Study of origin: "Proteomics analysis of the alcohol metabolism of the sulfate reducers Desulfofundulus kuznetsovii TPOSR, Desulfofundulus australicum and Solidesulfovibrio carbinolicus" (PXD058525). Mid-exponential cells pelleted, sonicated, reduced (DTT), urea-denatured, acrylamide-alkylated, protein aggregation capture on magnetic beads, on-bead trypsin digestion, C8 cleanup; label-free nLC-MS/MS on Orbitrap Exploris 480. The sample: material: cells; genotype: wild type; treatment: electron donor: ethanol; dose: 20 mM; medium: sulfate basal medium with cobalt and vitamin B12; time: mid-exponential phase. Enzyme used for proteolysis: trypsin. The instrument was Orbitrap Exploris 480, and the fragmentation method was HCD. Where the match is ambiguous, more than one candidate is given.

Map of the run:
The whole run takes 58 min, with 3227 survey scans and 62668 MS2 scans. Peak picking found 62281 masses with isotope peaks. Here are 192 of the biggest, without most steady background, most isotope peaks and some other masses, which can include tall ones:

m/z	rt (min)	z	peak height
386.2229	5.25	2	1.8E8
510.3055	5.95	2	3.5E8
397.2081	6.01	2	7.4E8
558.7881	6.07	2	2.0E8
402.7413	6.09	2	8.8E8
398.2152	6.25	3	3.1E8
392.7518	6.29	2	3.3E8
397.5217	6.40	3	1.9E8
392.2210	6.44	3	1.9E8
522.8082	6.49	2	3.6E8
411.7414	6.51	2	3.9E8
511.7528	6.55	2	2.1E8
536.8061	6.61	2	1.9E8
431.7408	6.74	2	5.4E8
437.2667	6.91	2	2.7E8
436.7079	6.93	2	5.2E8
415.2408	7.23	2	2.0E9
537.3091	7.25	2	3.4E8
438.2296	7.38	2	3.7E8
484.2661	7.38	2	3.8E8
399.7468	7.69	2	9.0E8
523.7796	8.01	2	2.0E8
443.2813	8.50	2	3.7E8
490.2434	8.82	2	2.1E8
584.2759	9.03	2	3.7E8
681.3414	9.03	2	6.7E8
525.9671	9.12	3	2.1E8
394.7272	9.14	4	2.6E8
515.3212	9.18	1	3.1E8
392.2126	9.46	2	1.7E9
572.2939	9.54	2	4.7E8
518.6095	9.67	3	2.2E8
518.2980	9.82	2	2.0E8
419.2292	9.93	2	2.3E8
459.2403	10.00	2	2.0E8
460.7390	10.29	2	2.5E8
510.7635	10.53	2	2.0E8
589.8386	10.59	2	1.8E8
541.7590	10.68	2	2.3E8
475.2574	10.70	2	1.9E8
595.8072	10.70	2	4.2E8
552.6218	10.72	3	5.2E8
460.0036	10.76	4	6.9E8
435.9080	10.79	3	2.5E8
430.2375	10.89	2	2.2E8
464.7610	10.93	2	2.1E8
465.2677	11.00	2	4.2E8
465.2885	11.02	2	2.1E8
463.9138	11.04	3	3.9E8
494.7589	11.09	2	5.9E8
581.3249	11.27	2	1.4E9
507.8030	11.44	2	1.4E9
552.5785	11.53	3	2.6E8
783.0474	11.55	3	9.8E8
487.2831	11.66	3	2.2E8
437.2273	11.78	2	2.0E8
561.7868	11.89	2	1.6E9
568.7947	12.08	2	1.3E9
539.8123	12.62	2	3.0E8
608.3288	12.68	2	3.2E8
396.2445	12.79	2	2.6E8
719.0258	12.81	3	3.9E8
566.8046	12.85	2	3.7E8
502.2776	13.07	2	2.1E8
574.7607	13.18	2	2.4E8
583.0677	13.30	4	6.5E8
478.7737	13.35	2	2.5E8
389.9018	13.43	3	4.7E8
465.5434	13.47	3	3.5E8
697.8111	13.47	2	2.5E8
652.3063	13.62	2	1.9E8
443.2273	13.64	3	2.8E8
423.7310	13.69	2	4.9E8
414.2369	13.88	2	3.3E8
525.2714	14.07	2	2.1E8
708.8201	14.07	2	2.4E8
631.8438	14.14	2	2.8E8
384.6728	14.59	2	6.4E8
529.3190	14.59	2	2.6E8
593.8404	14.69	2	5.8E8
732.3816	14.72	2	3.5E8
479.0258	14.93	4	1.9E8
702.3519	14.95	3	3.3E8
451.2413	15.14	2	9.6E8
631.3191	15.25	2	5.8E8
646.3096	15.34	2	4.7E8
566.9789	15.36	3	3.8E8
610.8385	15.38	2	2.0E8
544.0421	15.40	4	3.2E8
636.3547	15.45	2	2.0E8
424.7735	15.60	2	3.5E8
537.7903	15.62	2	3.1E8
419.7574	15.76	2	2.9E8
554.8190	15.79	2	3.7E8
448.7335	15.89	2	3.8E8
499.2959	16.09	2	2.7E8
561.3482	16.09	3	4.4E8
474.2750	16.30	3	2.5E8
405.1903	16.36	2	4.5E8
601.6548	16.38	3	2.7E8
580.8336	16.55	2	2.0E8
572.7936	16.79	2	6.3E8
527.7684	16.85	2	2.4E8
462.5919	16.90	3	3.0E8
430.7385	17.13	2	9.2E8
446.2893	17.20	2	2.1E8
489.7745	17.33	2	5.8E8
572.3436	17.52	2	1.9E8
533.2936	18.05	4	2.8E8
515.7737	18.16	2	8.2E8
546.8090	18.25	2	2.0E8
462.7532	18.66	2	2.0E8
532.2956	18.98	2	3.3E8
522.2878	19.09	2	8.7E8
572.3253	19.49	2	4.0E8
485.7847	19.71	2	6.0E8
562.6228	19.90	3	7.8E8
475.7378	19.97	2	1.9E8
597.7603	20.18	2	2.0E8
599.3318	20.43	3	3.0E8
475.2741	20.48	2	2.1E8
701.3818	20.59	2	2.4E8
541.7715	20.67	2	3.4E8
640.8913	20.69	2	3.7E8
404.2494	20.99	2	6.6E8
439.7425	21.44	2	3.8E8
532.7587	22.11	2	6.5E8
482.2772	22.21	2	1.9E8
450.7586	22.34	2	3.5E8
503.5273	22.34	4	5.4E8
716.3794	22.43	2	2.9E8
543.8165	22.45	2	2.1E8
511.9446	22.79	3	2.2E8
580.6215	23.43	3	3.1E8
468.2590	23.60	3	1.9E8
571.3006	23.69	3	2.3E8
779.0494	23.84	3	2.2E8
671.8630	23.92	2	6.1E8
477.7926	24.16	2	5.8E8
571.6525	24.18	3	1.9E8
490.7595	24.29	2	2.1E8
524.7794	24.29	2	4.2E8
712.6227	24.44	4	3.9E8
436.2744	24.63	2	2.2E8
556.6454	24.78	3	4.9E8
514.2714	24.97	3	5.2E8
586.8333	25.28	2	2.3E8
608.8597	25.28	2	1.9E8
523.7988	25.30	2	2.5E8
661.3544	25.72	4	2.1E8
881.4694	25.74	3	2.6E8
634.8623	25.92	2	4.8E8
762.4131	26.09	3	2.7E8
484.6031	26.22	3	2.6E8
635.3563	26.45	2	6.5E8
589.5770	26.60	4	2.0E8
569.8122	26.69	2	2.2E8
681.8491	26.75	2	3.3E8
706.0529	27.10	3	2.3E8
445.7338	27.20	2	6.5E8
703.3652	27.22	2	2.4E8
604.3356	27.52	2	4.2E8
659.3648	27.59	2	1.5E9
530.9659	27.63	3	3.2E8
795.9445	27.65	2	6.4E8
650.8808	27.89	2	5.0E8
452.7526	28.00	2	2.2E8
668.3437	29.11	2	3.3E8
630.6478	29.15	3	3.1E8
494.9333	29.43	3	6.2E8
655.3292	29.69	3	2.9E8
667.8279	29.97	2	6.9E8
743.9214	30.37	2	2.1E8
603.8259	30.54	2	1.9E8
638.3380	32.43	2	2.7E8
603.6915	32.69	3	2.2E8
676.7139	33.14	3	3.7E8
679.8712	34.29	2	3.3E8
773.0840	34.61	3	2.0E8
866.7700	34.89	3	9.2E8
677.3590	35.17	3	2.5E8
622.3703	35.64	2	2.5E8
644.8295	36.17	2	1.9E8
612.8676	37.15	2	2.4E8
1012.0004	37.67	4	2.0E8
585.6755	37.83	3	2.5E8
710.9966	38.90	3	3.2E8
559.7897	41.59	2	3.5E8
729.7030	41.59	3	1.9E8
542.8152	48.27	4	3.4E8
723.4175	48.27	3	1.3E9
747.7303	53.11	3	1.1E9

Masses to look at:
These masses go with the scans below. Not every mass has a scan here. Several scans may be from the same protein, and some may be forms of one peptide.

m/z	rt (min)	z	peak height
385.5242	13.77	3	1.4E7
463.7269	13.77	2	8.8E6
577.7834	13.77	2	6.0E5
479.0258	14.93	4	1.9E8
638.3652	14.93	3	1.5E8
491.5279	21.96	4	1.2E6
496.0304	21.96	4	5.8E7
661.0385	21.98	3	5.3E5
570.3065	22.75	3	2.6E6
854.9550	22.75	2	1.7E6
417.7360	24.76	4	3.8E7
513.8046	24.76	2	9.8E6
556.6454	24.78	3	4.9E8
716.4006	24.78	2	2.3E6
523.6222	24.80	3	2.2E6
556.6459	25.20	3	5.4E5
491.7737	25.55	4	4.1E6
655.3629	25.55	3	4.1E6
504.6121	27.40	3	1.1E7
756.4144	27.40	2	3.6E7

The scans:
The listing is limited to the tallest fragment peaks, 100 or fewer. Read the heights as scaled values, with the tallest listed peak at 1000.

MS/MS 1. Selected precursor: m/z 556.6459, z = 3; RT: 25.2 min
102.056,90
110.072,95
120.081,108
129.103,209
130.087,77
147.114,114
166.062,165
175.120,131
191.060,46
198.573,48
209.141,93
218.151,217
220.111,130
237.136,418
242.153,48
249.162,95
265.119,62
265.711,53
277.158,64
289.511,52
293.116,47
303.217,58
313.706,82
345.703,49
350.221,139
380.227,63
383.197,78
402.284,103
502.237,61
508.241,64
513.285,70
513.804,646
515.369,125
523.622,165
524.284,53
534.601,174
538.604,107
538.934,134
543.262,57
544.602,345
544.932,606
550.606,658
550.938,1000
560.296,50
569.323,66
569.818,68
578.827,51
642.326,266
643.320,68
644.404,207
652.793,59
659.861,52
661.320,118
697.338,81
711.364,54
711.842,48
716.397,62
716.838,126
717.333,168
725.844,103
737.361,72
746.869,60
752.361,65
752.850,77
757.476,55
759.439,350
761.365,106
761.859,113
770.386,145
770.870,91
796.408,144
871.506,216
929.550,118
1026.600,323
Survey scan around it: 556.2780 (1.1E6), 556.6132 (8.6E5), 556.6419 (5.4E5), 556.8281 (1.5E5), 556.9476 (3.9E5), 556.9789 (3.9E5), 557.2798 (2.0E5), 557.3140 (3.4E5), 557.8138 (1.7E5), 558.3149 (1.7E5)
Interpretation: VHIYEPGLDELVKR - very strong
Source protein: UDP-glucose 6-dehydrogenase (C3Y92_12650, A0A4P6I2H5, Solidesulfovibrio carbinolicus)
Peaks accounted for: immonium E at 102.056, immonium H at 110.072, y1 at 175.120, a2 at 209.141, b2 at 237.136, y2 at 303.217, y5-H2O^2 at 313.706, b3 at 350.221, y6^2 at 380.227, internal-PGLD at 383.197, y3 at 402.284, b4 at 513.285, y9^2 at 513.804, y4 at 515.369, y13^3 at 523.622, internal-HIYE at 543.262, y10-H2O^2 at 569.323, y10-NH3^2 at 569.818, b5 at 642.326, y5 at 644.404, y11^2 at 659.861, y12^2 at 716.397, y6 at 759.439, b7 at 796.408, y8 at 929.550, y9 at 1026.600

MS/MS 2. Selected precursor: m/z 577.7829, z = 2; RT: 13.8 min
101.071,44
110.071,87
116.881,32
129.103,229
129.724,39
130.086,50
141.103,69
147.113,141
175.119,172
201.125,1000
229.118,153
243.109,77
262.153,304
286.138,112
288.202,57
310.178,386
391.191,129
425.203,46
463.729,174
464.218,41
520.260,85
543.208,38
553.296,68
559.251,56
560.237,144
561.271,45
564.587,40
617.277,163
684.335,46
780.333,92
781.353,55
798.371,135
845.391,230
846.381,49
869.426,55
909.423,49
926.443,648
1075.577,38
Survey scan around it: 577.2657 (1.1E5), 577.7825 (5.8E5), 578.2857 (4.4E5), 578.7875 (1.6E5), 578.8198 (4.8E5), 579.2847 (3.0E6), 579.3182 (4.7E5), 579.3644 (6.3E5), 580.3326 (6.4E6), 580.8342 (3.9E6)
Interpretation: DIGANMKDYK - very strong
Source protein: UDP-glucose 6-dehydrogenase (C3Y92_12650, A0A4P6I2H5, Solidesulfovibrio carbinolicus)
Peaks accounted for: y1-H2O at 129.103, y1-NH3 at 130.086, y1 at 147.113, a2 at 201.125, b2 at 229.118, internal-GAN at 243.109, b3 at 286.138, y2 at 310.178, y3 at 425.203, y8^2 at 463.729, y9^2 at 520.260, y4 at 553.296, y5 at 684.335, y6-NH3 at 781.353, y6 at 798.371, b8 at 845.391, y7 at 869.426, y8-NH3 at 909.423, y8 at 926.443

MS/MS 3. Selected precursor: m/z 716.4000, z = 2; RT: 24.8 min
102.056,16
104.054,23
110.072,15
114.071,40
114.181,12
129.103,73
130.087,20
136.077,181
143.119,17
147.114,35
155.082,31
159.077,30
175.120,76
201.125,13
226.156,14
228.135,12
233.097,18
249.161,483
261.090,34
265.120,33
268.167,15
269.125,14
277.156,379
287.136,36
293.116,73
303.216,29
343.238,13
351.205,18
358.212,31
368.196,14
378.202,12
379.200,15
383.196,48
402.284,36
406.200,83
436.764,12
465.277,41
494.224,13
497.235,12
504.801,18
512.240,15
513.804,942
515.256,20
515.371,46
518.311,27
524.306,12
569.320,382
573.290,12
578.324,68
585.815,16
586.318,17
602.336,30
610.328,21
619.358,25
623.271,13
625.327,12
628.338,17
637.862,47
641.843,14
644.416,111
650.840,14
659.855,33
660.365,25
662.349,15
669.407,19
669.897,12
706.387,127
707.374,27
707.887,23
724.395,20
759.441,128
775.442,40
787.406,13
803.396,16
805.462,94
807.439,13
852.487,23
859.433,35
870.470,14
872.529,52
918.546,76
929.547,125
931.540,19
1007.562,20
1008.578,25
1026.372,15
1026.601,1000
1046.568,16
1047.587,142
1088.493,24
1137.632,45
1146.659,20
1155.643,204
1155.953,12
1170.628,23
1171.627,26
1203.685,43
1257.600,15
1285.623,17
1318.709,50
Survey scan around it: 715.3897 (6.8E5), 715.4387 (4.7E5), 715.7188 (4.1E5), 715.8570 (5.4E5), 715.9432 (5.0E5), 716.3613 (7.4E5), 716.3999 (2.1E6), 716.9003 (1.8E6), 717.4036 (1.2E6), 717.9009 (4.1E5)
Relative to scan 1, this peptide measures about 236.13 Da lighter. The peaks in common include that scan's y3, y4, y5, y6, y8, y9, y9^2 and y11^2. Moved by the same mass: scan 1's b4 to 277.156 (b2 here), b5 to 406.200 (b3 here).
Interpretation: IYEPGLDELVKR - very strong
Source protein: UDP-glucose 6-dehydrogenase (C3Y92_12650, A0A4P6I2H5, Solidesulfovibrio carbinolicus)
Peaks accounted for: immonium E at 102.056, immonium Y at 136.077, internal-PG at 155.082, y1 at 175.120, a2 at 249.161, internal-YE-CO at 265.120, internal-PGL at 268.167, b2 at 277.156, internal-YE at 293.116, y2 at 303.216, a3 at 378.202, internal-PGLD at 383.196, y3 at 402.284, b3 at 406.200, y7^2 at 436.764, y8^2 at 465.277, y9-H2O^2 at 504.801, internal-PGLDE at 512.240, y9^2 at 513.804, y4 at 515.371, y10-H2O^2 at 569.320, y10^2 at 578.324, internal-PGLDEL at 625.327, y5 at 644.416, y11^2 at 659.855, precursor-NH3^2 at 707.887, y6 at 759.441, y7 at 872.529, y8 at 929.547, y9 at 1026.601, y10-H2O at 1137.632, y10 at 1155.643, y11 at 1318.709

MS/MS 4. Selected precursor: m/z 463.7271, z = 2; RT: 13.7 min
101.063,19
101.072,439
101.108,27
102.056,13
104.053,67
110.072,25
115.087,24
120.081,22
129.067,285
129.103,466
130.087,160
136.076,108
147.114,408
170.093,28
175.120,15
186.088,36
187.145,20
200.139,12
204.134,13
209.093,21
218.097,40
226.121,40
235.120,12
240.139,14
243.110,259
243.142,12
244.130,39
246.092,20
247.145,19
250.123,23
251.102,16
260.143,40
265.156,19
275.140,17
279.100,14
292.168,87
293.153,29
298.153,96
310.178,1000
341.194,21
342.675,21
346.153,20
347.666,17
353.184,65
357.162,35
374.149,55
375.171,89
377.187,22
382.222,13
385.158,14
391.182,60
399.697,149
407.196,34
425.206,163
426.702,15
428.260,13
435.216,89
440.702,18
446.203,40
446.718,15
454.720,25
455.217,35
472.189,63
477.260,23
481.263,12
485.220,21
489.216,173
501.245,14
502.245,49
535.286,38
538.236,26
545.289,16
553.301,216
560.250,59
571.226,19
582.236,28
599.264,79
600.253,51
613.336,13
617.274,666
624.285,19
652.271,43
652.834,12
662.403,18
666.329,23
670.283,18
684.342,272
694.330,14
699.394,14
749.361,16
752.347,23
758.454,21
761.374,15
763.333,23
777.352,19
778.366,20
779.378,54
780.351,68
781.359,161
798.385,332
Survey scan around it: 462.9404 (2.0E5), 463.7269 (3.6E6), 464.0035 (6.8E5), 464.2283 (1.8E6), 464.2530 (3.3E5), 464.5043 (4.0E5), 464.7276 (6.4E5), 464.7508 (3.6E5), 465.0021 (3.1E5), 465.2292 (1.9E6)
Against scan 2, this peptide measures about 228.11 Da lighter. The two peak together, so the shorter may have broken off the longer in the ion source. Shared peaks include scan 2's y1, y2, y3, y4, y5 and y6. Shifted by that mass: that scan's b8 to 617.274 (b6 here).
Interpretation: GANMKDYK - very strong
Source protein: UDP-glucose 6-dehydrogenase (C3Y92_12650, A0A4P6I2H5, Solidesulfovibrio carbinolicus)
Peaks accounted for: a2 at 101.072, immonium K at 101.108, immonium M at 104.053, b2 at 129.067, y1-H2O at 129.103, y1-NH3 at 130.087, immonium Y at 136.076, y1 at 147.114, internal-AN at 186.088, internal-NM-CO at 218.097, b3 at 243.110, internal-KD at 244.130, internal-NM at 246.092, internal-DY-CO at 251.102, internal-MK at 260.143, internal-DY at 279.100, y2-H2O at 292.168, y2-NH3 at 293.153, y2 at 310.178, y5^2 at 342.675, b4 at 374.149, internal-MKD at 375.171, y6-NH3^2 at 391.182, y6^2 at 399.697, y3-H2O at 407.196, y3 at 425.206, y7-NH3^2 at 426.702, y7^2 at 435.216, precursor-H2O^2 at 454.720, precursor-NH3^2 at 455.217, b5-NH3 at 485.220, internal-NMKD at 489.216, b5 at 502.245, y4-H2O at 535.286, internal-MKDY at 538.236, y4 at 553.301, b6-H2O at 599.264, b6-NH3 at 600.253, b6 at 617.274, y5-H2O at 666.329, y5 at 684.342, y6-NH3 at 781.359, y6 at 798.385

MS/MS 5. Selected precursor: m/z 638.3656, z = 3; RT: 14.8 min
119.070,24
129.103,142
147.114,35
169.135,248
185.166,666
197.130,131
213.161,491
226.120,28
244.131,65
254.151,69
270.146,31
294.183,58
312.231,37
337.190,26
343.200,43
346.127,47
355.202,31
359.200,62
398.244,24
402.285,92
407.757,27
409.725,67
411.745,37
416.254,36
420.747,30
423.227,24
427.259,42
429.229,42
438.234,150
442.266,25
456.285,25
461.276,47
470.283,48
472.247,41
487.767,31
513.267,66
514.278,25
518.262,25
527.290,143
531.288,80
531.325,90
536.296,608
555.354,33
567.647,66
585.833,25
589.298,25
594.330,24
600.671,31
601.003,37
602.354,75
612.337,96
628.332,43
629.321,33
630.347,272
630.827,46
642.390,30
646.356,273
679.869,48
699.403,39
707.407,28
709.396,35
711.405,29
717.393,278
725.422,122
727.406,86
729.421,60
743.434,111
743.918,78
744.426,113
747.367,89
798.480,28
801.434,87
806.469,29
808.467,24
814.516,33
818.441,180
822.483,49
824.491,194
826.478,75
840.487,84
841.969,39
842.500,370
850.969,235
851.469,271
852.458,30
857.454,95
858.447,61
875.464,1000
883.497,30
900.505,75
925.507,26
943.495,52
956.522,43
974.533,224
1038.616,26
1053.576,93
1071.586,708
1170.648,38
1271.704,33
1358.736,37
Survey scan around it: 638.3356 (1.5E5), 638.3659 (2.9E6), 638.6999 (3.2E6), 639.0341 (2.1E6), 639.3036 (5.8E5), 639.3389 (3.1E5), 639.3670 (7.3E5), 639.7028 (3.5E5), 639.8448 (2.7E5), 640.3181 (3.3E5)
Interpretation: IVVDKSTVPVGTADEVRK - very strong
Source protein: UDP-glucose 6-dehydrogenase (C3Y92_12650, A0A4P6I2H5, Solidesulfovibrio carbinolicus)
Peaks accounted for: y1-H2O at 129.103, y1 at 147.114, internal-VP-CO at 169.135, a2 at 185.166, internal-VP at 197.130, b2 at 213.161, internal-DK at 244.131, internal-PVG at 254.151, b3 at 312.231, internal-VDK at 343.200, internal-PVGT at 355.202, y6^2 at 359.200, y3 at 402.285, y7^2 at 409.725, internal-KSTV at 416.254, b4 at 427.259, y8-H2O^2 at 429.229, y8^2 at 438.234, internal-VVDK at 442.266, b9-H2O^2 at 461.276, b9^2 at 470.283, y9^2 at 487.767, y10-H2O^2 at 527.290, y4 at 531.325, y10^2 at 536.296, b5 at 555.354, y16^3 at 567.647, y11^2 at 585.833, y17^3 at 600.671, y17^3 M+1 at 601.003, b6 at 642.390, y5 at 646.356, y13^2 at 679.869, y6 at 717.393, b7-H2O at 725.422, b7 at 743.434, y14^2 at 743.918, y14^2 M+1 at 744.426, y15^2 at 801.434, y7 at 818.441, b8-H2O at 824.491, y16-H2O^2 at 841.969, b8 at 842.500, y16^2 at 850.969, y16^2 M+1 at 851.469, y8-H2O at 857.454, y8 at 875.464, y17^2 at 900.505, y9-H2O at 956.522, y9 at 974.533, b10 at 1038.616, y10-H2O at 1053.576, y10 at 1071.586, y11 at 1170.648, y12 at 1271.704, y13 at 1358.736

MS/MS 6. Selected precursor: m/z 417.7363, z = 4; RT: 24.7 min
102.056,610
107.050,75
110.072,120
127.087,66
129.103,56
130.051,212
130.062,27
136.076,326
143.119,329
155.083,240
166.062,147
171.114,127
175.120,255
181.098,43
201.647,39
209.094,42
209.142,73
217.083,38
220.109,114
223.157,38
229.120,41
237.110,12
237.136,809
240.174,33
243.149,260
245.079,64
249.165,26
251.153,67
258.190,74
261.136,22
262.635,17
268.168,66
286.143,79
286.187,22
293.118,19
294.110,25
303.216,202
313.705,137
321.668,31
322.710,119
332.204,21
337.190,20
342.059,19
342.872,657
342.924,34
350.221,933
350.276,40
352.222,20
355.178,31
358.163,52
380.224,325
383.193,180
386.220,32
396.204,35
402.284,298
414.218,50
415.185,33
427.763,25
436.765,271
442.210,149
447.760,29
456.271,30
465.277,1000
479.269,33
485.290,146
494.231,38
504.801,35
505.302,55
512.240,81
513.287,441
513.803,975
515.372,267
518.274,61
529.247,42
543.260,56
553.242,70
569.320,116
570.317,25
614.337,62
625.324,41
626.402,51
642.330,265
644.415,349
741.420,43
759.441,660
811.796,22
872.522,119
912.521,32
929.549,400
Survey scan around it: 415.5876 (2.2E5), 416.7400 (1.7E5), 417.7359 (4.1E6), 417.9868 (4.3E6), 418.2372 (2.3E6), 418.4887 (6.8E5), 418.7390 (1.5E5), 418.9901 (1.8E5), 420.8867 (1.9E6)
The same neutral mass as scan 1, in a different charge state and at about the same time. Shared peaks include that scan's y2, y3, y4, y5, y6, y6^2, y8 and y9^2.
Interpretation: VHIYEPGLDELVKR - very strong
Source protein: UDP-glucose 6-dehydrogenase (C3Y92_12650, A0A4P6I2H5, Solidesulfovibrio carbinolicus)
Peaks accounted for: immonium E at 102.056, immonium H at 110.072, internal-PG-CO at 127.087, immonium Y at 136.076, internal-GL-CO at 143.119, internal-PG at 155.083, internal-GL at 171.114, y1 at 175.120, y3^2 at 201.647, a2 at 209.142, internal-DE-CO at 217.083, internal-HI-CO at 223.157, internal-LD at 229.120, b2 at 237.136, internal-DE at 245.079, internal-HI at 251.153, y4^2 at 258.190, internal-PGL at 268.168, internal-GLD at 286.143, y2-NH3 at 286.187, y2 at 303.216, y5-H2O^2 at 313.705, b5^2 at 321.668, y5^2 at 322.710, y9^3 at 342.872, b3 at 350.221, internal-LDE at 358.163, y6^2 at 380.224, internal-PGLD at 383.193, y3 at 402.284, internal-HIY at 414.218, internal-GLDE at 415.185, y7-H2O^2 at 427.763, y7^2 at 436.765, y8-H2O^2 at 456.271, y8^2 at 465.277, a4 at 485.290, y9-H2O^2 at 504.801, internal-PGLDE at 512.240, b4 at 513.287, y9^2 at 513.803, y4 at 515.372, internal-HIYE at 543.260, y10-H2O^2 at 569.320, a5 at 614.337, internal-PGLDEL at 625.324, y5-H2O at 626.402, b5 at 642.330, y5 at 644.415, y6 at 759.441, y7 at 872.522, y8-NH3 at 912.521, y8 at 929.549

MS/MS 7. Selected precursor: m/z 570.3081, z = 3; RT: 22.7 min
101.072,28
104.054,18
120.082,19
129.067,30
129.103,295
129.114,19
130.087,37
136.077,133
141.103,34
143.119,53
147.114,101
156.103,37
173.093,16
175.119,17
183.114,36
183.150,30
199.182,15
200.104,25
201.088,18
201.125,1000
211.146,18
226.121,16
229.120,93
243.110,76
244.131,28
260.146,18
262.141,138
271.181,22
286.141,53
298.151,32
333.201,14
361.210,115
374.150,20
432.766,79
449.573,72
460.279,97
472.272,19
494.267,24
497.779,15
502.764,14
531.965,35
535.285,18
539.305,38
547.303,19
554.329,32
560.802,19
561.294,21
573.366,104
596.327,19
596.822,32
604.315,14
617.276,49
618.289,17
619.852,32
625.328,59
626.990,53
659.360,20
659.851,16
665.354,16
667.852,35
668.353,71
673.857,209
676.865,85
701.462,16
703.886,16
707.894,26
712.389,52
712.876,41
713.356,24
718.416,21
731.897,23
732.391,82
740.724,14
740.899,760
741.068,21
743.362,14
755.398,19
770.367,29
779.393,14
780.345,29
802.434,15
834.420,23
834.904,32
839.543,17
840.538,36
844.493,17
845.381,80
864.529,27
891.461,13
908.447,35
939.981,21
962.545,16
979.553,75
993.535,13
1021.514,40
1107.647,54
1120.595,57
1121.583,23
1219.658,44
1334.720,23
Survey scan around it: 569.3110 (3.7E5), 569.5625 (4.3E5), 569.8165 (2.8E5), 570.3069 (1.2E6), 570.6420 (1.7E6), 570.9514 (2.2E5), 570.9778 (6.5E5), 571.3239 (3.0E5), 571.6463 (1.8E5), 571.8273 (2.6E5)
Relative to scan 2, the neutral mass is about 554.35 Da heavier. The peaks in common include that scan's b2, b3, b8 and y1. Moved by the same mass, divided by the ion's charge: scan 2's y2 to 864.529 (y7 here), y3 to 979.553 (y8 here), y4 to 1107.647 (y9 here), y8^2 to 740.899 (y13^2 here).
Interpretation: DIGANMKDYKIVVDK - very strong
Source protein: UDP-glucose 6-dehydrogenase (C3Y92_12650, A0A4P6I2H5, Solidesulfovibrio carbinolicus)
Peaks accounted for: internal-GA-CO at 101.072, immonium M at 104.054, internal-GA at 129.067, y1-H2O at 129.103, y1-NH3 at 130.087, immonium Y at 136.077, y1 at 147.114, a2 at 201.125, b2 at 229.120, internal-GAN at 243.110, y2-H2O at 244.131, internal-MK at 260.146, y2 at 262.141, b3 at 286.141, y3 at 361.210, internal-GANM at 374.150, y7^2 at 432.766, y4 at 460.279, y13^3 at 494.267, y14^3 at 531.965, y9^2 at 554.329, y5 at 573.366, y10^2 at 619.852, b11^2 at 625.328, y11-NH3^2 at 668.353, y11^2 at 676.865, y6 at 701.462, y12^2 at 712.389, y13-H2O^2 at 731.897, y13-NH3^2 at 732.391, y13^2 at 740.899, b8 at 845.381, y7 at 864.529, y8 at 979.553, y9 at 1107.647, y11-H2O at 1334.720

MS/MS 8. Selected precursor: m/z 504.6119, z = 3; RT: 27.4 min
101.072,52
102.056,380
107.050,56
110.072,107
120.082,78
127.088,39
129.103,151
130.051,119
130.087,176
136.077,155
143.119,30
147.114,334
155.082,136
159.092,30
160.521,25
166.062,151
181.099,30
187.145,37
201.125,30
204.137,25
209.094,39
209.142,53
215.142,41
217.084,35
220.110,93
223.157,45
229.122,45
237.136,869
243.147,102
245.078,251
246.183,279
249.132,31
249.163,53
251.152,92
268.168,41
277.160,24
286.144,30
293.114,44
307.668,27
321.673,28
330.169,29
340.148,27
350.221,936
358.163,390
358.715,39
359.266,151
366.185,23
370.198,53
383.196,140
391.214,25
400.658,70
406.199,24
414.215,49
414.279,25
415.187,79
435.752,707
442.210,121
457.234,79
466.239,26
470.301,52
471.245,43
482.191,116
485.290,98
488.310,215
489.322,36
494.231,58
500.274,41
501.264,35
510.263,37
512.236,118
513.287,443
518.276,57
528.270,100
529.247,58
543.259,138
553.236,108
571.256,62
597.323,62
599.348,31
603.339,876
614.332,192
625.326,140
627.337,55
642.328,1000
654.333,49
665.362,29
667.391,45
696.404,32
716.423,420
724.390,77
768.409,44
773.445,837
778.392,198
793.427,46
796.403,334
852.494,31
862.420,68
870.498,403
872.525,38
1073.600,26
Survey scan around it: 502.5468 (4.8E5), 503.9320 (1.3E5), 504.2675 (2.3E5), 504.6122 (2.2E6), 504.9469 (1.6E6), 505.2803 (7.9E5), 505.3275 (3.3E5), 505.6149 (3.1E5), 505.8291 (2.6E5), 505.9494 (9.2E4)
Relative to scan 1, the neutral mass is about 156.10 Da lighter. The peaks in common include that scan's b2, b3, b4, b5 and b7. Moved by the same mass: scan 1's y2 to 147.114 (y1 here), y3 to 246.183 (y2 here), y4 to 359.266 (y3 here), y5 to 488.310 (y4 here), y6 to 603.339 (y5 here).
Interpretation: VHIYEPGLDELVK - very strong
Source protein: UDP-glucose 6-dehydrogenase (C3Y92_12650, A0A4P6I2H5, Solidesulfovibrio carbinolicus)
Peaks accounted for: immonium E at 102.056, immonium H at 110.072, internal-PG-CO at 127.088, y1-H2O at 129.103, y1-NH3 at 130.087, immonium Y at 136.077, y1 at 147.114, internal-PG at 155.082, internal-LD-CO at 201.125, a2 at 209.142, internal-DE-CO at 217.084, internal-HI-CO at 223.157, internal-LD at 229.122, b2 at 237.136, internal-DE at 245.078, y2 at 246.183, internal-HI at 251.152, internal-PGL at 268.168, internal-GLD at 286.144, internal-YE at 293.114, b3 at 350.221, internal-LDE at 358.163, y6^2 at 358.715, y3 at 359.266, b6^2 at 370.198, internal-PGLD at 383.196, internal-IYE at 406.199, internal-HIY at 414.215, internal-GLDE at 415.187, y8^2 at 435.752, internal-DELV at 457.234, y4-H2O at 470.301, internal-LDEL at 471.245, a4 at 485.290, y4 at 488.310, y9^2 at 500.274, internal-PGLDE at 512.236, b4 at 513.287, internal-HIYE at 543.259, y5 at 603.339, a5 at 614.332, internal-PGLDEL at 625.326, b5 at 642.328, y6 at 716.423, a7 at 768.409, y7 at 773.445, b7-H2O at 778.392, b7 at 796.403, y8-H2O at 852.494, y8 at 870.498

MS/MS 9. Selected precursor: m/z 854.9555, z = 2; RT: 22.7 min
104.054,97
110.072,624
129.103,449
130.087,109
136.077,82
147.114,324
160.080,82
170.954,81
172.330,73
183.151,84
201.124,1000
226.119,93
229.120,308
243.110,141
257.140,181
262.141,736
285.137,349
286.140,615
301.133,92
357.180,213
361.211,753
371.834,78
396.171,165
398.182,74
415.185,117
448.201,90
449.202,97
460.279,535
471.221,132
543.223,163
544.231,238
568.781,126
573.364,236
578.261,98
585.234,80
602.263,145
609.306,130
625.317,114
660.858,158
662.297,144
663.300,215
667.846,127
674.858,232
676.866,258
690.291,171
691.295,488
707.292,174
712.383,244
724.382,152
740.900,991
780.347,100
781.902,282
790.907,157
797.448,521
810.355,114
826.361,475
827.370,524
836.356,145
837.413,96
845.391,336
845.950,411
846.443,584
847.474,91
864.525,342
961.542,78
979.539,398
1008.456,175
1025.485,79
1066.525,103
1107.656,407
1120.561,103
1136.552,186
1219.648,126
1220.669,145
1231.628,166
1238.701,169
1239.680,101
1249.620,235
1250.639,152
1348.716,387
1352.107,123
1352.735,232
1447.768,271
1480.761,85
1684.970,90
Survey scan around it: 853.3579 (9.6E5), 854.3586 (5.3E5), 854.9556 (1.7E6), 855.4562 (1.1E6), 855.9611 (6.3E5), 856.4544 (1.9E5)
Same neutral mass as scan 7, at another charge and at about the same time. The peaks in common include that scan's y4, y5, y7, y8, y9, y11^2, y12^2 and y13^2.
Interpretation: DIGANMKDYKIVVDK - very strong
Source protein: UDP-glucose 6-dehydrogenase (C3Y92_12650, A0A4P6I2H5, Solidesulfovibrio carbinolicus)
Peaks accounted for: immonium M at 104.054, y1-H2O at 129.103, y1-NH3 at 130.087, immonium Y at 136.077, y1 at 147.114, a2 at 201.124, b2 at 229.120, internal-GAN at 243.110, y2 at 262.141, b3 at 286.140, b4 at 357.180, y3 at 361.211, y4 at 460.279, b5 at 471.221, b10^2 at 568.781, y5 at 573.364, b6-NH3 at 585.234, b6 at 602.263, b11^2 at 625.317, b12^2 at 674.858, y11^2 at 676.866, y12^2 at 712.383, b13^2 at 724.382, y13^2 at 740.900, b14^2 at 781.902, y14^2 at 797.448, b8-H2O at 827.370, b8 at 845.391, precursor-H2O^2 at 845.950, precursor-NH3^2 at 846.443, y7 at 864.525, y8-H2O at 961.542, y8 at 979.539, b9 at 1008.456, y9 at 1107.656, b10 at 1136.552, y10-H2O at 1220.669, b11-H2O at 1231.628, y10 at 1238.701, b11 at 1249.620, b12 at 1348.716, y11 at 1352.735, b13 at 1447.768, y13 at 1480.761

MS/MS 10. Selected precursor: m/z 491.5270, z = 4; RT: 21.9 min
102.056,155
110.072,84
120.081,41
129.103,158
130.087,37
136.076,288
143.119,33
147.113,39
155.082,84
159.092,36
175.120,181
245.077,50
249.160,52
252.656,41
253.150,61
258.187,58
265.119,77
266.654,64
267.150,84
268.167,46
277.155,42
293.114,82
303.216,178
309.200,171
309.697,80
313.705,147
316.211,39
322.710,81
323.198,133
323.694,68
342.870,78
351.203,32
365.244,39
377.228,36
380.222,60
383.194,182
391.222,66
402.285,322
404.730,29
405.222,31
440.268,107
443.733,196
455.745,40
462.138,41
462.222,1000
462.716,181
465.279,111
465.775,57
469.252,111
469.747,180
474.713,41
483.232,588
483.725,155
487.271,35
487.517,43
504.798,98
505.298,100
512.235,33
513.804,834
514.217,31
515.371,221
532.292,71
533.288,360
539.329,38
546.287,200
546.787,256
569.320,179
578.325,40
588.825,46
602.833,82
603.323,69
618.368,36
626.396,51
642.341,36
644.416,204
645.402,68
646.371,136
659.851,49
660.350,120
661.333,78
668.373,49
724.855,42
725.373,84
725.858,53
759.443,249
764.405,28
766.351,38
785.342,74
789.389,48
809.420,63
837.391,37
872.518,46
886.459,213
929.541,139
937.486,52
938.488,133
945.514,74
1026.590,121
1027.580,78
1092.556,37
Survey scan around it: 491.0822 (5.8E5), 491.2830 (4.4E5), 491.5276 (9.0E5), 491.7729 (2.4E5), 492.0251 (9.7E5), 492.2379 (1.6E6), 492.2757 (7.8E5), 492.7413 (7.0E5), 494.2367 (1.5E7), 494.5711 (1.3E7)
Interpretation: unassigned

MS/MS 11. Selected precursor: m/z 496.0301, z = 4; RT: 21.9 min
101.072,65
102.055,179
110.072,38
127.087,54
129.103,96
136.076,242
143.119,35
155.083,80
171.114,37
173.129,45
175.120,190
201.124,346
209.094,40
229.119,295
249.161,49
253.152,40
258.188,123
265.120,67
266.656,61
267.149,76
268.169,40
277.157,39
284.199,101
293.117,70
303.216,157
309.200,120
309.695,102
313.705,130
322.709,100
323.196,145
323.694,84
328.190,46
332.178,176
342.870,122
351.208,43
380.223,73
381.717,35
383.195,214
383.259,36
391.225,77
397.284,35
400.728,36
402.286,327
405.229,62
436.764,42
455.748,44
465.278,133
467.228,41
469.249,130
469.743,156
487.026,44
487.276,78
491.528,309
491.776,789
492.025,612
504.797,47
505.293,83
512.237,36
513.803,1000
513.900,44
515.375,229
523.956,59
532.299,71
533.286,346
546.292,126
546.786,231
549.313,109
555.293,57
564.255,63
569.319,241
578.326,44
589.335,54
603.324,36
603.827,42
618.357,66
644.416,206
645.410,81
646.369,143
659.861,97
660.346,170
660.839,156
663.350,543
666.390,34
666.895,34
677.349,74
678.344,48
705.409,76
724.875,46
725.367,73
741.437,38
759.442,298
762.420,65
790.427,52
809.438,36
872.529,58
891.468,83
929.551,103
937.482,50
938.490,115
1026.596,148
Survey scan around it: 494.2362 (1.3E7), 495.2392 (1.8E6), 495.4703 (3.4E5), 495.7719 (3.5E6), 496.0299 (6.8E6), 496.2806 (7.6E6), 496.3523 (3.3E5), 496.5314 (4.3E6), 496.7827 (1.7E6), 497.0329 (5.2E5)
Relative to scan 6, this peptide measures about 313.18 Da heavier. The peaks in common include that scan's y6, y6^2, y7, y7^2, y8, y8^2, y9^2 and y9^3.
Interpretation: QGKVHIYEPGLDELVKR - very strong
Source protein: UDP-glucose 6-dehydrogenase (C3Y92_12650, A0A4P6I2H5, Solidesulfovibrio carbinolicus)
Peaks accounted for: a1 at 101.072, immonium E at 102.055, immonium H at 110.072, internal-PG-CO at 127.087, immonium Y at 136.076, internal-GL-CO at 143.119, internal-PG at 155.083, internal-GL at 171.114, y1 at 175.120, internal-IY-CO at 249.161, y4^2 at 258.188, internal-YE-CO at 265.120, b5-H2O^2 at 266.656, b5-NH3^2 at 267.149, internal-PGL at 268.169, internal-IY at 277.157, internal-YE at 293.117, y2 at 303.216, y5-H2O^2 at 313.705, y5^2 at 322.709, b6-H2O^2 at 323.196, b6-NH3^2 at 323.694, y9^3 at 342.870, y6^2 at 380.223, internal-PGLD at 383.195, y3 at 402.286, b7-NH3^2 at 405.229, y7^2 at 436.764, y8^2 at 465.278, b8-H2O^2 at 469.249, b8-NH3^2 at 469.743, precursor-H2O^4 at 491.528, precursor-NH3^4 at 491.776, precursor-NH3^4 M+1 at 492.025, y9-H2O^2 at 504.797, y9-NH3^2 at 505.293, internal-PGLDE at 512.237, y9^2 at 513.803, y4 at 515.375, b5-H2O at 532.299, b5-NH3 at 533.286, b10-H2O^2 at 546.292, b10-NH3^2 at 546.786, b10^2 at 555.293, y10-H2O^2 at 569.319, y10^2 at 578.326, b11-NH3^2 at 603.324, b11-NH3^2 M+1 at 603.827, y16^3 at 618.357, y5 at 644.416, b6-NH3 at 646.369, y11^2 at 659.861, b12-H2O^2 at 660.346, b12-NH3^2 at 660.839, b13-H2O^2 at 724.875, b13-NH3^2 at 725.367, y6-H2O at 741.437, y6 at 759.442, b14^2 at 790.427, b7-NH3 at 809.438, y7 at 872.529, y8 at 929.551, b8-H2O at 937.482, b8-NH3 at 938.490, y9 at 1026.596
Likely interfering peptide: DIVPVYER (2+, m/z 495.77): b2 at 229.119, b3 at 328.190, y3 at 467.228, y5 at 663.350, y6 at 762.420

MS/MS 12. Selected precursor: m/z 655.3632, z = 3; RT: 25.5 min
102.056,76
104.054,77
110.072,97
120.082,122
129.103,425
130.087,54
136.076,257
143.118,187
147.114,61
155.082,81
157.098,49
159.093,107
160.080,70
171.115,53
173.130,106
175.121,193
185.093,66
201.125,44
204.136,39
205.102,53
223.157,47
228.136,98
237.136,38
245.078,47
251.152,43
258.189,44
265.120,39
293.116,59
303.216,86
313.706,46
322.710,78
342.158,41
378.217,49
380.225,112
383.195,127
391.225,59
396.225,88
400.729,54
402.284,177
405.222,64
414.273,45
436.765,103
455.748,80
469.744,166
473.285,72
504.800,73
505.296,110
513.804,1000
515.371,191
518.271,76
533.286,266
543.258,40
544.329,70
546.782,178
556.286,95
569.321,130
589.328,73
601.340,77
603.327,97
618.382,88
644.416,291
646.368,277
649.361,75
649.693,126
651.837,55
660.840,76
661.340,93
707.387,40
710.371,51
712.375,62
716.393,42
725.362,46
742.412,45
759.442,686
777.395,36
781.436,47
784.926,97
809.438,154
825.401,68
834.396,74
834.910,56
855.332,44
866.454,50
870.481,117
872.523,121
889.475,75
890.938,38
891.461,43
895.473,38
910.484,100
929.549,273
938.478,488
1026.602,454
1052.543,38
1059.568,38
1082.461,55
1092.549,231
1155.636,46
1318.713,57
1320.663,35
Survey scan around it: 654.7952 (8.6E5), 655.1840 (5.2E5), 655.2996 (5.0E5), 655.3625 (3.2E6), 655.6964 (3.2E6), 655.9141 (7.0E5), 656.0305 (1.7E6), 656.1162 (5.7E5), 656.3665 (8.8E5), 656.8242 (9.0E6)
Relative to scan 11, this peptide measures about 17.02 Da lighter. The peaks in common include that scan's y5^2, y6, y6^2, y7, y7^2, y8, y9 and y9^2. Moved by the same mass, divided by the ion's charge: that scan's b10^2 to 546.782.
Interpretation: [Gln->pyro-Glu]-QGKVHIYEPGLDELVKR - very strong
Source protein: UDP-glucose 6-dehydrogenase (C3Y92_12650, A0A4P6I2H5, Solidesulfovibrio carbinolicus)
Peaks accounted for: immonium E at 102.056, immonium H at 110.072, immonium Y at 136.076, internal-GL-CO at 143.118, internal-PG at 155.082, internal-GL at 171.115, y1 at 175.121, internal-HI-CO at 223.157, internal-VH at 237.136, internal-DE at 245.078, internal-HI at 251.152, y4^2 at 258.189, internal-YE-CO at 265.120, internal-YE at 293.116, y2 at 303.216, y5-H2O^2 at 313.706, y5^2 at 322.710, b4-H2O at 378.217, y6^2 at 380.225, internal-PGLD at 383.195, b4 at 396.225, y3 at 402.284, b7^2 at 405.222, y7^2 at 436.765, b8^2 at 469.744, y9-H2O^2 at 504.800, y9-NH3^2 at 505.296, y9^2 at 513.804, y4 at 515.371, b9^2 at 518.271, b5 at 533.286, internal-HIYE at 543.258, b10^2 at 546.782, y10-H2O^2 at 569.321, b11^2 at 603.327, y5 at 644.416, b6 at 646.368, precursor-H2O^3 at 649.361, precursor-NH3^3 at 649.693, b12-H2O^2 at 651.837, b12^2 at 660.840, b12^2 M+1 at 661.340, y12-H2O^2 at 707.387, y12^2 at 716.393, b13^2 at 725.362, y6-NH3 at 742.412, y6 at 759.442, a7 at 781.436, y13^2 at 784.926, b7 at 809.438, y7 at 872.523, b16^2 at 895.473, a8 at 910.484, y8 at 929.549, b8 at 938.478, y9 at 1026.602, b10 at 1092.549, y10 at 1155.636, y11 at 1318.713, b12 at 1320.663

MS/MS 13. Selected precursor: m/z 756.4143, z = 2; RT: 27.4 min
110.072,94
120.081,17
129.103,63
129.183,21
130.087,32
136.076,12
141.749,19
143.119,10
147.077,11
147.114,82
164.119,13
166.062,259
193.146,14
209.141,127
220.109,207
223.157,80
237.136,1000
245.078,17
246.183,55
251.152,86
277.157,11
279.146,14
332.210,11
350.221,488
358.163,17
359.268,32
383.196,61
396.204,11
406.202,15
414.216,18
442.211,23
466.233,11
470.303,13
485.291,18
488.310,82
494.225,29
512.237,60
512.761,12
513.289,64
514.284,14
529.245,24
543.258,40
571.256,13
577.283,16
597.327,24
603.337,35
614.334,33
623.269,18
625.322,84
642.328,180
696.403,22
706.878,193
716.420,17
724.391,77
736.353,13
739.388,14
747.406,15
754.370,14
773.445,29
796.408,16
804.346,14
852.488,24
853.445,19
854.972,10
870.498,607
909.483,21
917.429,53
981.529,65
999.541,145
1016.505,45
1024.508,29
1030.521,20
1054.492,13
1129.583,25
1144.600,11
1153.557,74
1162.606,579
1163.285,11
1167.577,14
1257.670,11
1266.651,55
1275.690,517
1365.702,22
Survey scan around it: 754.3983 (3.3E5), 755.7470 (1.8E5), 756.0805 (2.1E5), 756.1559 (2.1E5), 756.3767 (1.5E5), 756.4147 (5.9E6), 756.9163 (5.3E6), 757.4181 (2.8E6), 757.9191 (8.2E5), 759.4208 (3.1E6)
The same neutral mass as scan 8, in a different charge state and at about the same time. The peaks in common include scan 8's y1, y2, y3, y4, y5, y6, y7 and y8.
Interpretation: VHIYEPGLDELVK - very strong
Source protein: UDP-glucose 6-dehydrogenase (C3Y92_12650, A0A4P6I2H5, Solidesulfovibrio carbinolicus)
Peaks accounted for: immonium H at 110.072, y1-H2O at 129.103, y1-NH3 at 130.087, immonium Y at 136.076, y1 at 147.114, a2 at 209.141, internal-HI-CO at 223.157, b2 at 237.136, internal-DE at 245.078, y2 at 246.183, internal-HI at 251.152, internal-IY at 277.157, b3-H2O at 332.210, b3 at 350.221, internal-LDE at 358.163, y3 at 359.268, internal-PGLD at 383.196, internal-IYE at 406.202, internal-HIY at 414.216, y4-H2O at 470.303, a4 at 485.291, y4 at 488.310, internal-PGLDE at 512.237, b9^2 at 512.761, b4 at 513.289, internal-HIYE at 543.258, b10^2 at 577.283, y5 at 603.337, a5 at 614.334, internal-PGLDEL at 625.322, b5 at 642.328, y12^2 at 706.878, y6 at 716.420, b6 at 739.388, precursor-H2O^2 at 747.406, y7 at 773.445, b7 at 796.408, y8-H2O at 852.488, y8 at 870.498, b8 at 909.483, y9-H2O at 981.529, y9 at 999.541, b9 at 1024.508, y10-H2O at 1144.600, b10 at 1153.557, y10 at 1162.606, y11-H2O at 1257.670, b11 at 1266.651, y11 at 1275.690, b12 at 1365.702

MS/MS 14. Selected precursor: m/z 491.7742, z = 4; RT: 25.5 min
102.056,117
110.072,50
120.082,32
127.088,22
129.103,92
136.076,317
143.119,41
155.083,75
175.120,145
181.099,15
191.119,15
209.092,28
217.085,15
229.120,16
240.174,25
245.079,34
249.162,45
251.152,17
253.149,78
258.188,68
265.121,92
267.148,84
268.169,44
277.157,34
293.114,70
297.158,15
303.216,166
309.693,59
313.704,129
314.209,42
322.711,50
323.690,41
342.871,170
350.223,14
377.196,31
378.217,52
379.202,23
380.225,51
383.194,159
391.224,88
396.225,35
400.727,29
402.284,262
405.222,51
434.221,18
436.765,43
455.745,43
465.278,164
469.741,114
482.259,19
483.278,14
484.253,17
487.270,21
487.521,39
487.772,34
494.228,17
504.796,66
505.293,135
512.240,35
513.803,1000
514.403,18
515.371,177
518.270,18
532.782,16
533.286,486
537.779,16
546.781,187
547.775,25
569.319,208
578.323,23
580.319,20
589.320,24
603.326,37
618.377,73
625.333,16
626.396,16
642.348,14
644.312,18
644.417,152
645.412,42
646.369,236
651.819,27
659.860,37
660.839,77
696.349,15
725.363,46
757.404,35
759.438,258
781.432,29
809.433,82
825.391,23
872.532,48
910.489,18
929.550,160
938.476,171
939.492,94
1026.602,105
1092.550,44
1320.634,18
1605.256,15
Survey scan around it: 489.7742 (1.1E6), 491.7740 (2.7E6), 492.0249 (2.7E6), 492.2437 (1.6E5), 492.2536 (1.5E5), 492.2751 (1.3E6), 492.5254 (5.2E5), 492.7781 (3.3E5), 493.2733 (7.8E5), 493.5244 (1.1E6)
The same neutral mass as scan 12, in a different charge state and at about the same time. Recurring here: scan 12's y5^2, y6, y6^2, y7, y7^2, y8, y9 and y9^2.
Interpretation: [Gln->pyro-Glu]-QGKVHIYEPGLDELVKR - very strong
Source protein: UDP-glucose 6-dehydrogenase (C3Y92_12650, A0A4P6I2H5, Solidesulfovibrio carbinolicus)
Peaks accounted for: immonium E at 102.056, immonium H at 110.072, internal-PG-CO at 127.088, immonium Y at 136.076, internal-PG at 155.083, y1 at 175.120, internal-DE-CO at 217.085, internal-LD at 229.120, internal-DE at 245.079, internal-IY-CO at 249.162, internal-HI at 251.152, y4^2 at 258.188, internal-YE-CO at 265.121, b5^2 at 267.148, internal-PGL at 268.169, internal-IY at 277.157, internal-YE at 293.114, b3 at 297.158, y2 at 303.216, y5-H2O^2 at 313.704, y5^2 at 322.711, b6^2 at 323.690, y9^3 at 342.871, internal-VHI at 350.223, b4-H2O at 378.217, b4-NH3 at 379.202, y6^2 at 380.225, internal-PGLD at 383.194, b4 at 396.225, y3 at 402.284, b7^2 at 405.222, y7^2 at 436.765, y8^2 at 465.278, b8^2 at 469.741, precursor-H2O^4 at 487.270, precursor-NH3^4 at 487.521, precursor-NH3^4 M+1 at 487.772, y9-H2O^2 at 504.796, y9-NH3^2 at 505.293, internal-PGLDE at 512.240, y9^2 at 513.803, y4 at 515.371, b9^2 at 518.270, b5 at 533.286, b10-H2O^2 at 537.779, b10^2 at 546.781, y10-H2O^2 at 569.319, y10^2 at 578.323, b11^2 at 603.326, a6 at 618.377, y5-H2O at 626.396, y5 at 644.417, b6 at 646.369, y11^2 at 659.860, b12^2 at 660.839, b13^2 at 725.363, y6 at 759.438, b7 at 809.433, y7 at 872.532, a8 at 910.489, y8 at 929.550, b8 at 938.476, y9 at 1026.602, b10 at 1092.550

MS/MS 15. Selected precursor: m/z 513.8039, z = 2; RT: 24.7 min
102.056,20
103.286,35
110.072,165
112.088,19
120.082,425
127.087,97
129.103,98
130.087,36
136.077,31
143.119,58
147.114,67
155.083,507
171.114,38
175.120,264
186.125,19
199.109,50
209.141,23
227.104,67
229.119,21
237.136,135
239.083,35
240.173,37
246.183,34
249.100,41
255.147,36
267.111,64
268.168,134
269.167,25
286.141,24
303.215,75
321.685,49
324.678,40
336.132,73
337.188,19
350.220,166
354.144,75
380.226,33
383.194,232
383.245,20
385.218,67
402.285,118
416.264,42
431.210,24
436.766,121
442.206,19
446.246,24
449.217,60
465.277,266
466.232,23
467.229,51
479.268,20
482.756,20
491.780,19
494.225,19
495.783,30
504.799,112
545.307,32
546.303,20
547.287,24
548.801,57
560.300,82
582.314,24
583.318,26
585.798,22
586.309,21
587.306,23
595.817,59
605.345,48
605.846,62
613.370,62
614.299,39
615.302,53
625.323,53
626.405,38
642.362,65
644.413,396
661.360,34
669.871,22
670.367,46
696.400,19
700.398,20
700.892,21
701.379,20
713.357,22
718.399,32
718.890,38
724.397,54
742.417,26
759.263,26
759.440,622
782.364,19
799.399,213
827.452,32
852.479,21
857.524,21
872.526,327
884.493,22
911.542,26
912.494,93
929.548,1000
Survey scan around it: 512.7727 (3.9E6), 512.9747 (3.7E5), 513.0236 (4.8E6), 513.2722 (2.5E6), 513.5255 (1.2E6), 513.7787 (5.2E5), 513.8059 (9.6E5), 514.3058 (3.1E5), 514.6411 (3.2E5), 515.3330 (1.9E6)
Against scan 3, this peptide measures about 405.19 Da lighter. The two peak together, so the shorter may have broken off the longer in the ion source. Recurring here: that scan's y2, y3, y5, y6, y7, y7^2, y8 and y8^2.
Interpretation: PGLDELVKR - very strong
Source protein: UDP-glucose 6-dehydrogenase (C3Y92_12650, A0A4P6I2H5, Solidesulfovibrio carbinolicus)
Peaks accounted for: immonium E at 102.056, immonium R-NH3 at 112.088, a2 at 127.087, internal-GL-CO at 143.119, b2 at 155.083, internal-GL at 171.114, y1 at 175.120, internal-LD at 229.119, a3 at 240.173, b3 at 268.168, internal-GLD at 286.141, y2 at 303.215, y6^2 at 380.226, b4 at 383.194, y3 at 402.285, y7^2 at 436.766, y8^2 at 465.277, b5-H2O at 494.225, precursor-H2O^2 at 504.799, b6 at 625.323, y5-H2O at 626.405, y5 at 644.413, a7 at 696.400, b7 at 724.397, y6-NH3 at 742.417, y6 at 759.440, y7 at 872.526, y8-H2O at 911.542, y8 at 929.548

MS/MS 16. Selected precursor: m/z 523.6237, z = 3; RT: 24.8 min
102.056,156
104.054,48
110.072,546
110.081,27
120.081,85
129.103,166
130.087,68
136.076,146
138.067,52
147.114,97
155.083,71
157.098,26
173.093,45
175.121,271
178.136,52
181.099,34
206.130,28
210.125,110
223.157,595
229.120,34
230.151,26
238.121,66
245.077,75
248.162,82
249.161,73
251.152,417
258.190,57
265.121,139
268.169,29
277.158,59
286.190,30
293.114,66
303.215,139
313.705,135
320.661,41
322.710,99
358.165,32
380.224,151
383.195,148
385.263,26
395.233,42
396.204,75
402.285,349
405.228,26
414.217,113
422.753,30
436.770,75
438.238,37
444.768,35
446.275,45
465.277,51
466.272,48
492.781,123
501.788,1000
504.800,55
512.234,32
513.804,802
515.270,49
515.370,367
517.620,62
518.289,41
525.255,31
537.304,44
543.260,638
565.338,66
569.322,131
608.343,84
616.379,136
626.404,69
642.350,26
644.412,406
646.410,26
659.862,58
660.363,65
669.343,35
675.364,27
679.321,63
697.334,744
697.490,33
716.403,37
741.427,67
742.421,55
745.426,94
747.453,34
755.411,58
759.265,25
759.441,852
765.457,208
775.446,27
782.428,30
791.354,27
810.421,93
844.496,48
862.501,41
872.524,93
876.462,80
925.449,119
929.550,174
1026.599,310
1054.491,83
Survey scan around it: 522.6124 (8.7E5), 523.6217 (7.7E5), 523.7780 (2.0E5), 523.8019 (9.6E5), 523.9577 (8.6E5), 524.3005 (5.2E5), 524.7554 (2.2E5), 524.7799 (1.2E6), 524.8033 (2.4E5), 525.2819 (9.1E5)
Against scan 1, this peptide measures about 99.07 Da lighter. Shared peaks include scan 1's y5, y6, y6^2, y8, y9, y9^2, y11^2 and y12^2. Moved by the same mass: that scan's b3 to 251.152 (b2 here), b4 to 414.217 (b3 here), b5 to 543.260 (b4 here), b7 to 697.334 (b6 here).
Interpretation: HIYEPGLDELVKR - very strong
Source protein: UDP-glucose 6-dehydrogenase (C3Y92_12650, A0A4P6I2H5, Solidesulfovibrio carbinolicus)
Peaks accounted for: immonium E at 102.056, immonium H at 110.072, immonium Y at 136.076, internal-PG at 155.083, y1 at 175.121, a2 at 223.157, internal-LD at 229.120, internal-DE at 245.077, internal-IY-CO at 249.161, b2 at 251.152, y4^2 at 258.190, internal-YE-CO at 265.121, internal-PGL at 268.169, internal-IY at 277.158, y2-NH3 at 286.190, internal-YE at 293.114, y2 at 303.215, y5-H2O^2 at 313.705, b5^2 at 320.661, y5^2 at 322.710, internal-LDE at 358.165, y6^2 at 380.224, internal-PGLD at 383.195, y3-NH3 at 385.263, b3-H2O at 396.204, y3 at 402.285, b3 at 414.217, y7^2 at 436.770, y8^2 at 465.277, y9-H2O^2 at 504.800, y9^2 at 513.804, y4 at 515.370, precursor-H2O^3 at 517.620, b4-H2O at 525.255, b4 at 543.260, y10-H2O^2 at 569.322, y5-H2O at 626.404, y5 at 644.412, y11^2 at 659.862, y11^2 M+1 at 660.363, a6 at 669.343, b6-H2O at 679.321, b6 at 697.334, y12^2 at 716.403, y6-H2O at 741.427, y6-NH3 at 742.421, y6 at 759.441, a7 at 782.428, b7 at 810.421, y7 at 872.524, b8 at 925.449, y8 at 929.550, y9 at 1026.599, b9 at 1054.491

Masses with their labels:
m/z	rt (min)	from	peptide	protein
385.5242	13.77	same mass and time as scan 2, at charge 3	DIGANMKDYK	UDP-glucose 6-dehydrogenase (A0A4P6I2H5)
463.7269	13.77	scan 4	GANMKDYK	UDP-glucose 6-dehydrogenase (A0A4P6I2H5)
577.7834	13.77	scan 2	DIGANMKDYK	UDP-glucose 6-dehydrogenase (A0A4P6I2H5)
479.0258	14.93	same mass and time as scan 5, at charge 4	IVVDKSTVPVGTADEVRK	UDP-glucose 6-dehydrogenase (A0A4P6I2H5)
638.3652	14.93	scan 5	IVVDKSTVPVGTADEVRK	UDP-glucose 6-dehydrogenase (A0A4P6I2H5)
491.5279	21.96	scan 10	unassigned	-
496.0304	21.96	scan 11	QGKVHIYEPGLDELVKR	UDP-glucose 6-dehydrogenase (A0A4P6I2H5)
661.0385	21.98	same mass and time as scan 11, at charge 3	QGKVHIYEPGLDELVKR	UDP-glucose 6-dehydrogenase (A0A4P6I2H5)
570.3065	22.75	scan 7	DIGANMKDYKIVVDK	UDP-glucose 6-dehydrogenase (A0A4P6I2H5)
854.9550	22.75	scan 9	DIGANMKDYKIVVDK	UDP-glucose 6-dehydrogenase (A0A4P6I2H5)
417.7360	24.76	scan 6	VHIYEPGLDELVKR	UDP-glucose 6-dehydrogenase (A0A4P6I2H5)
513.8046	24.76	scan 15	PGLDELVKR	UDP-glucose 6-dehydrogenase (A0A4P6I2H5)
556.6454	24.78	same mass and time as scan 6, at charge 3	VHIYEPGLDELVKR	UDP-glucose 6-dehydrogenase (A0A4P6I2H5)
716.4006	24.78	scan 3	IYEPGLDELVKR	UDP-glucose 6-dehydrogenase (A0A4P6I2H5)
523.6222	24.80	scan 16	HIYEPGLDELVKR	UDP-glucose 6-dehydrogenase (A0A4P6I2H5)
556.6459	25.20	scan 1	VHIYEPGLDELVKR	UDP-glucose 6-dehydrogenase (A0A4P6I2H5)
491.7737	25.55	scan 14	[Gln->pyro-Glu]-QGKVHIYEPGLDELVKR	UDP-glucose 6-dehydrogenase (A0A4P6I2H5)
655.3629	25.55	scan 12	[Gln->pyro-Glu]-QGKVHIYEPGLDELVKR	UDP-glucose 6-dehydrogenase (A0A4P6I2H5)
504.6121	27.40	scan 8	VHIYEPGLDELVK	UDP-glucose 6-dehydrogenase (A0A4P6I2H5)
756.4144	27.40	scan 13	VHIYEPGLDELVK	UDP-glucose 6-dehydrogenase (A0A4P6I2H5)

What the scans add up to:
- Scans 1, 2, 3, 4, 5, 6, 7, 8, 9, 11, 12, 13, 14, 15 and 16: 10 peptides of UDP-glucose 6-dehydrogenase (C3Y92_12650, A0A4P6I2H5, Solidesulfovibrio carbinolicus). These scans cover residues 41-57 and 105-132 of its 446 residues.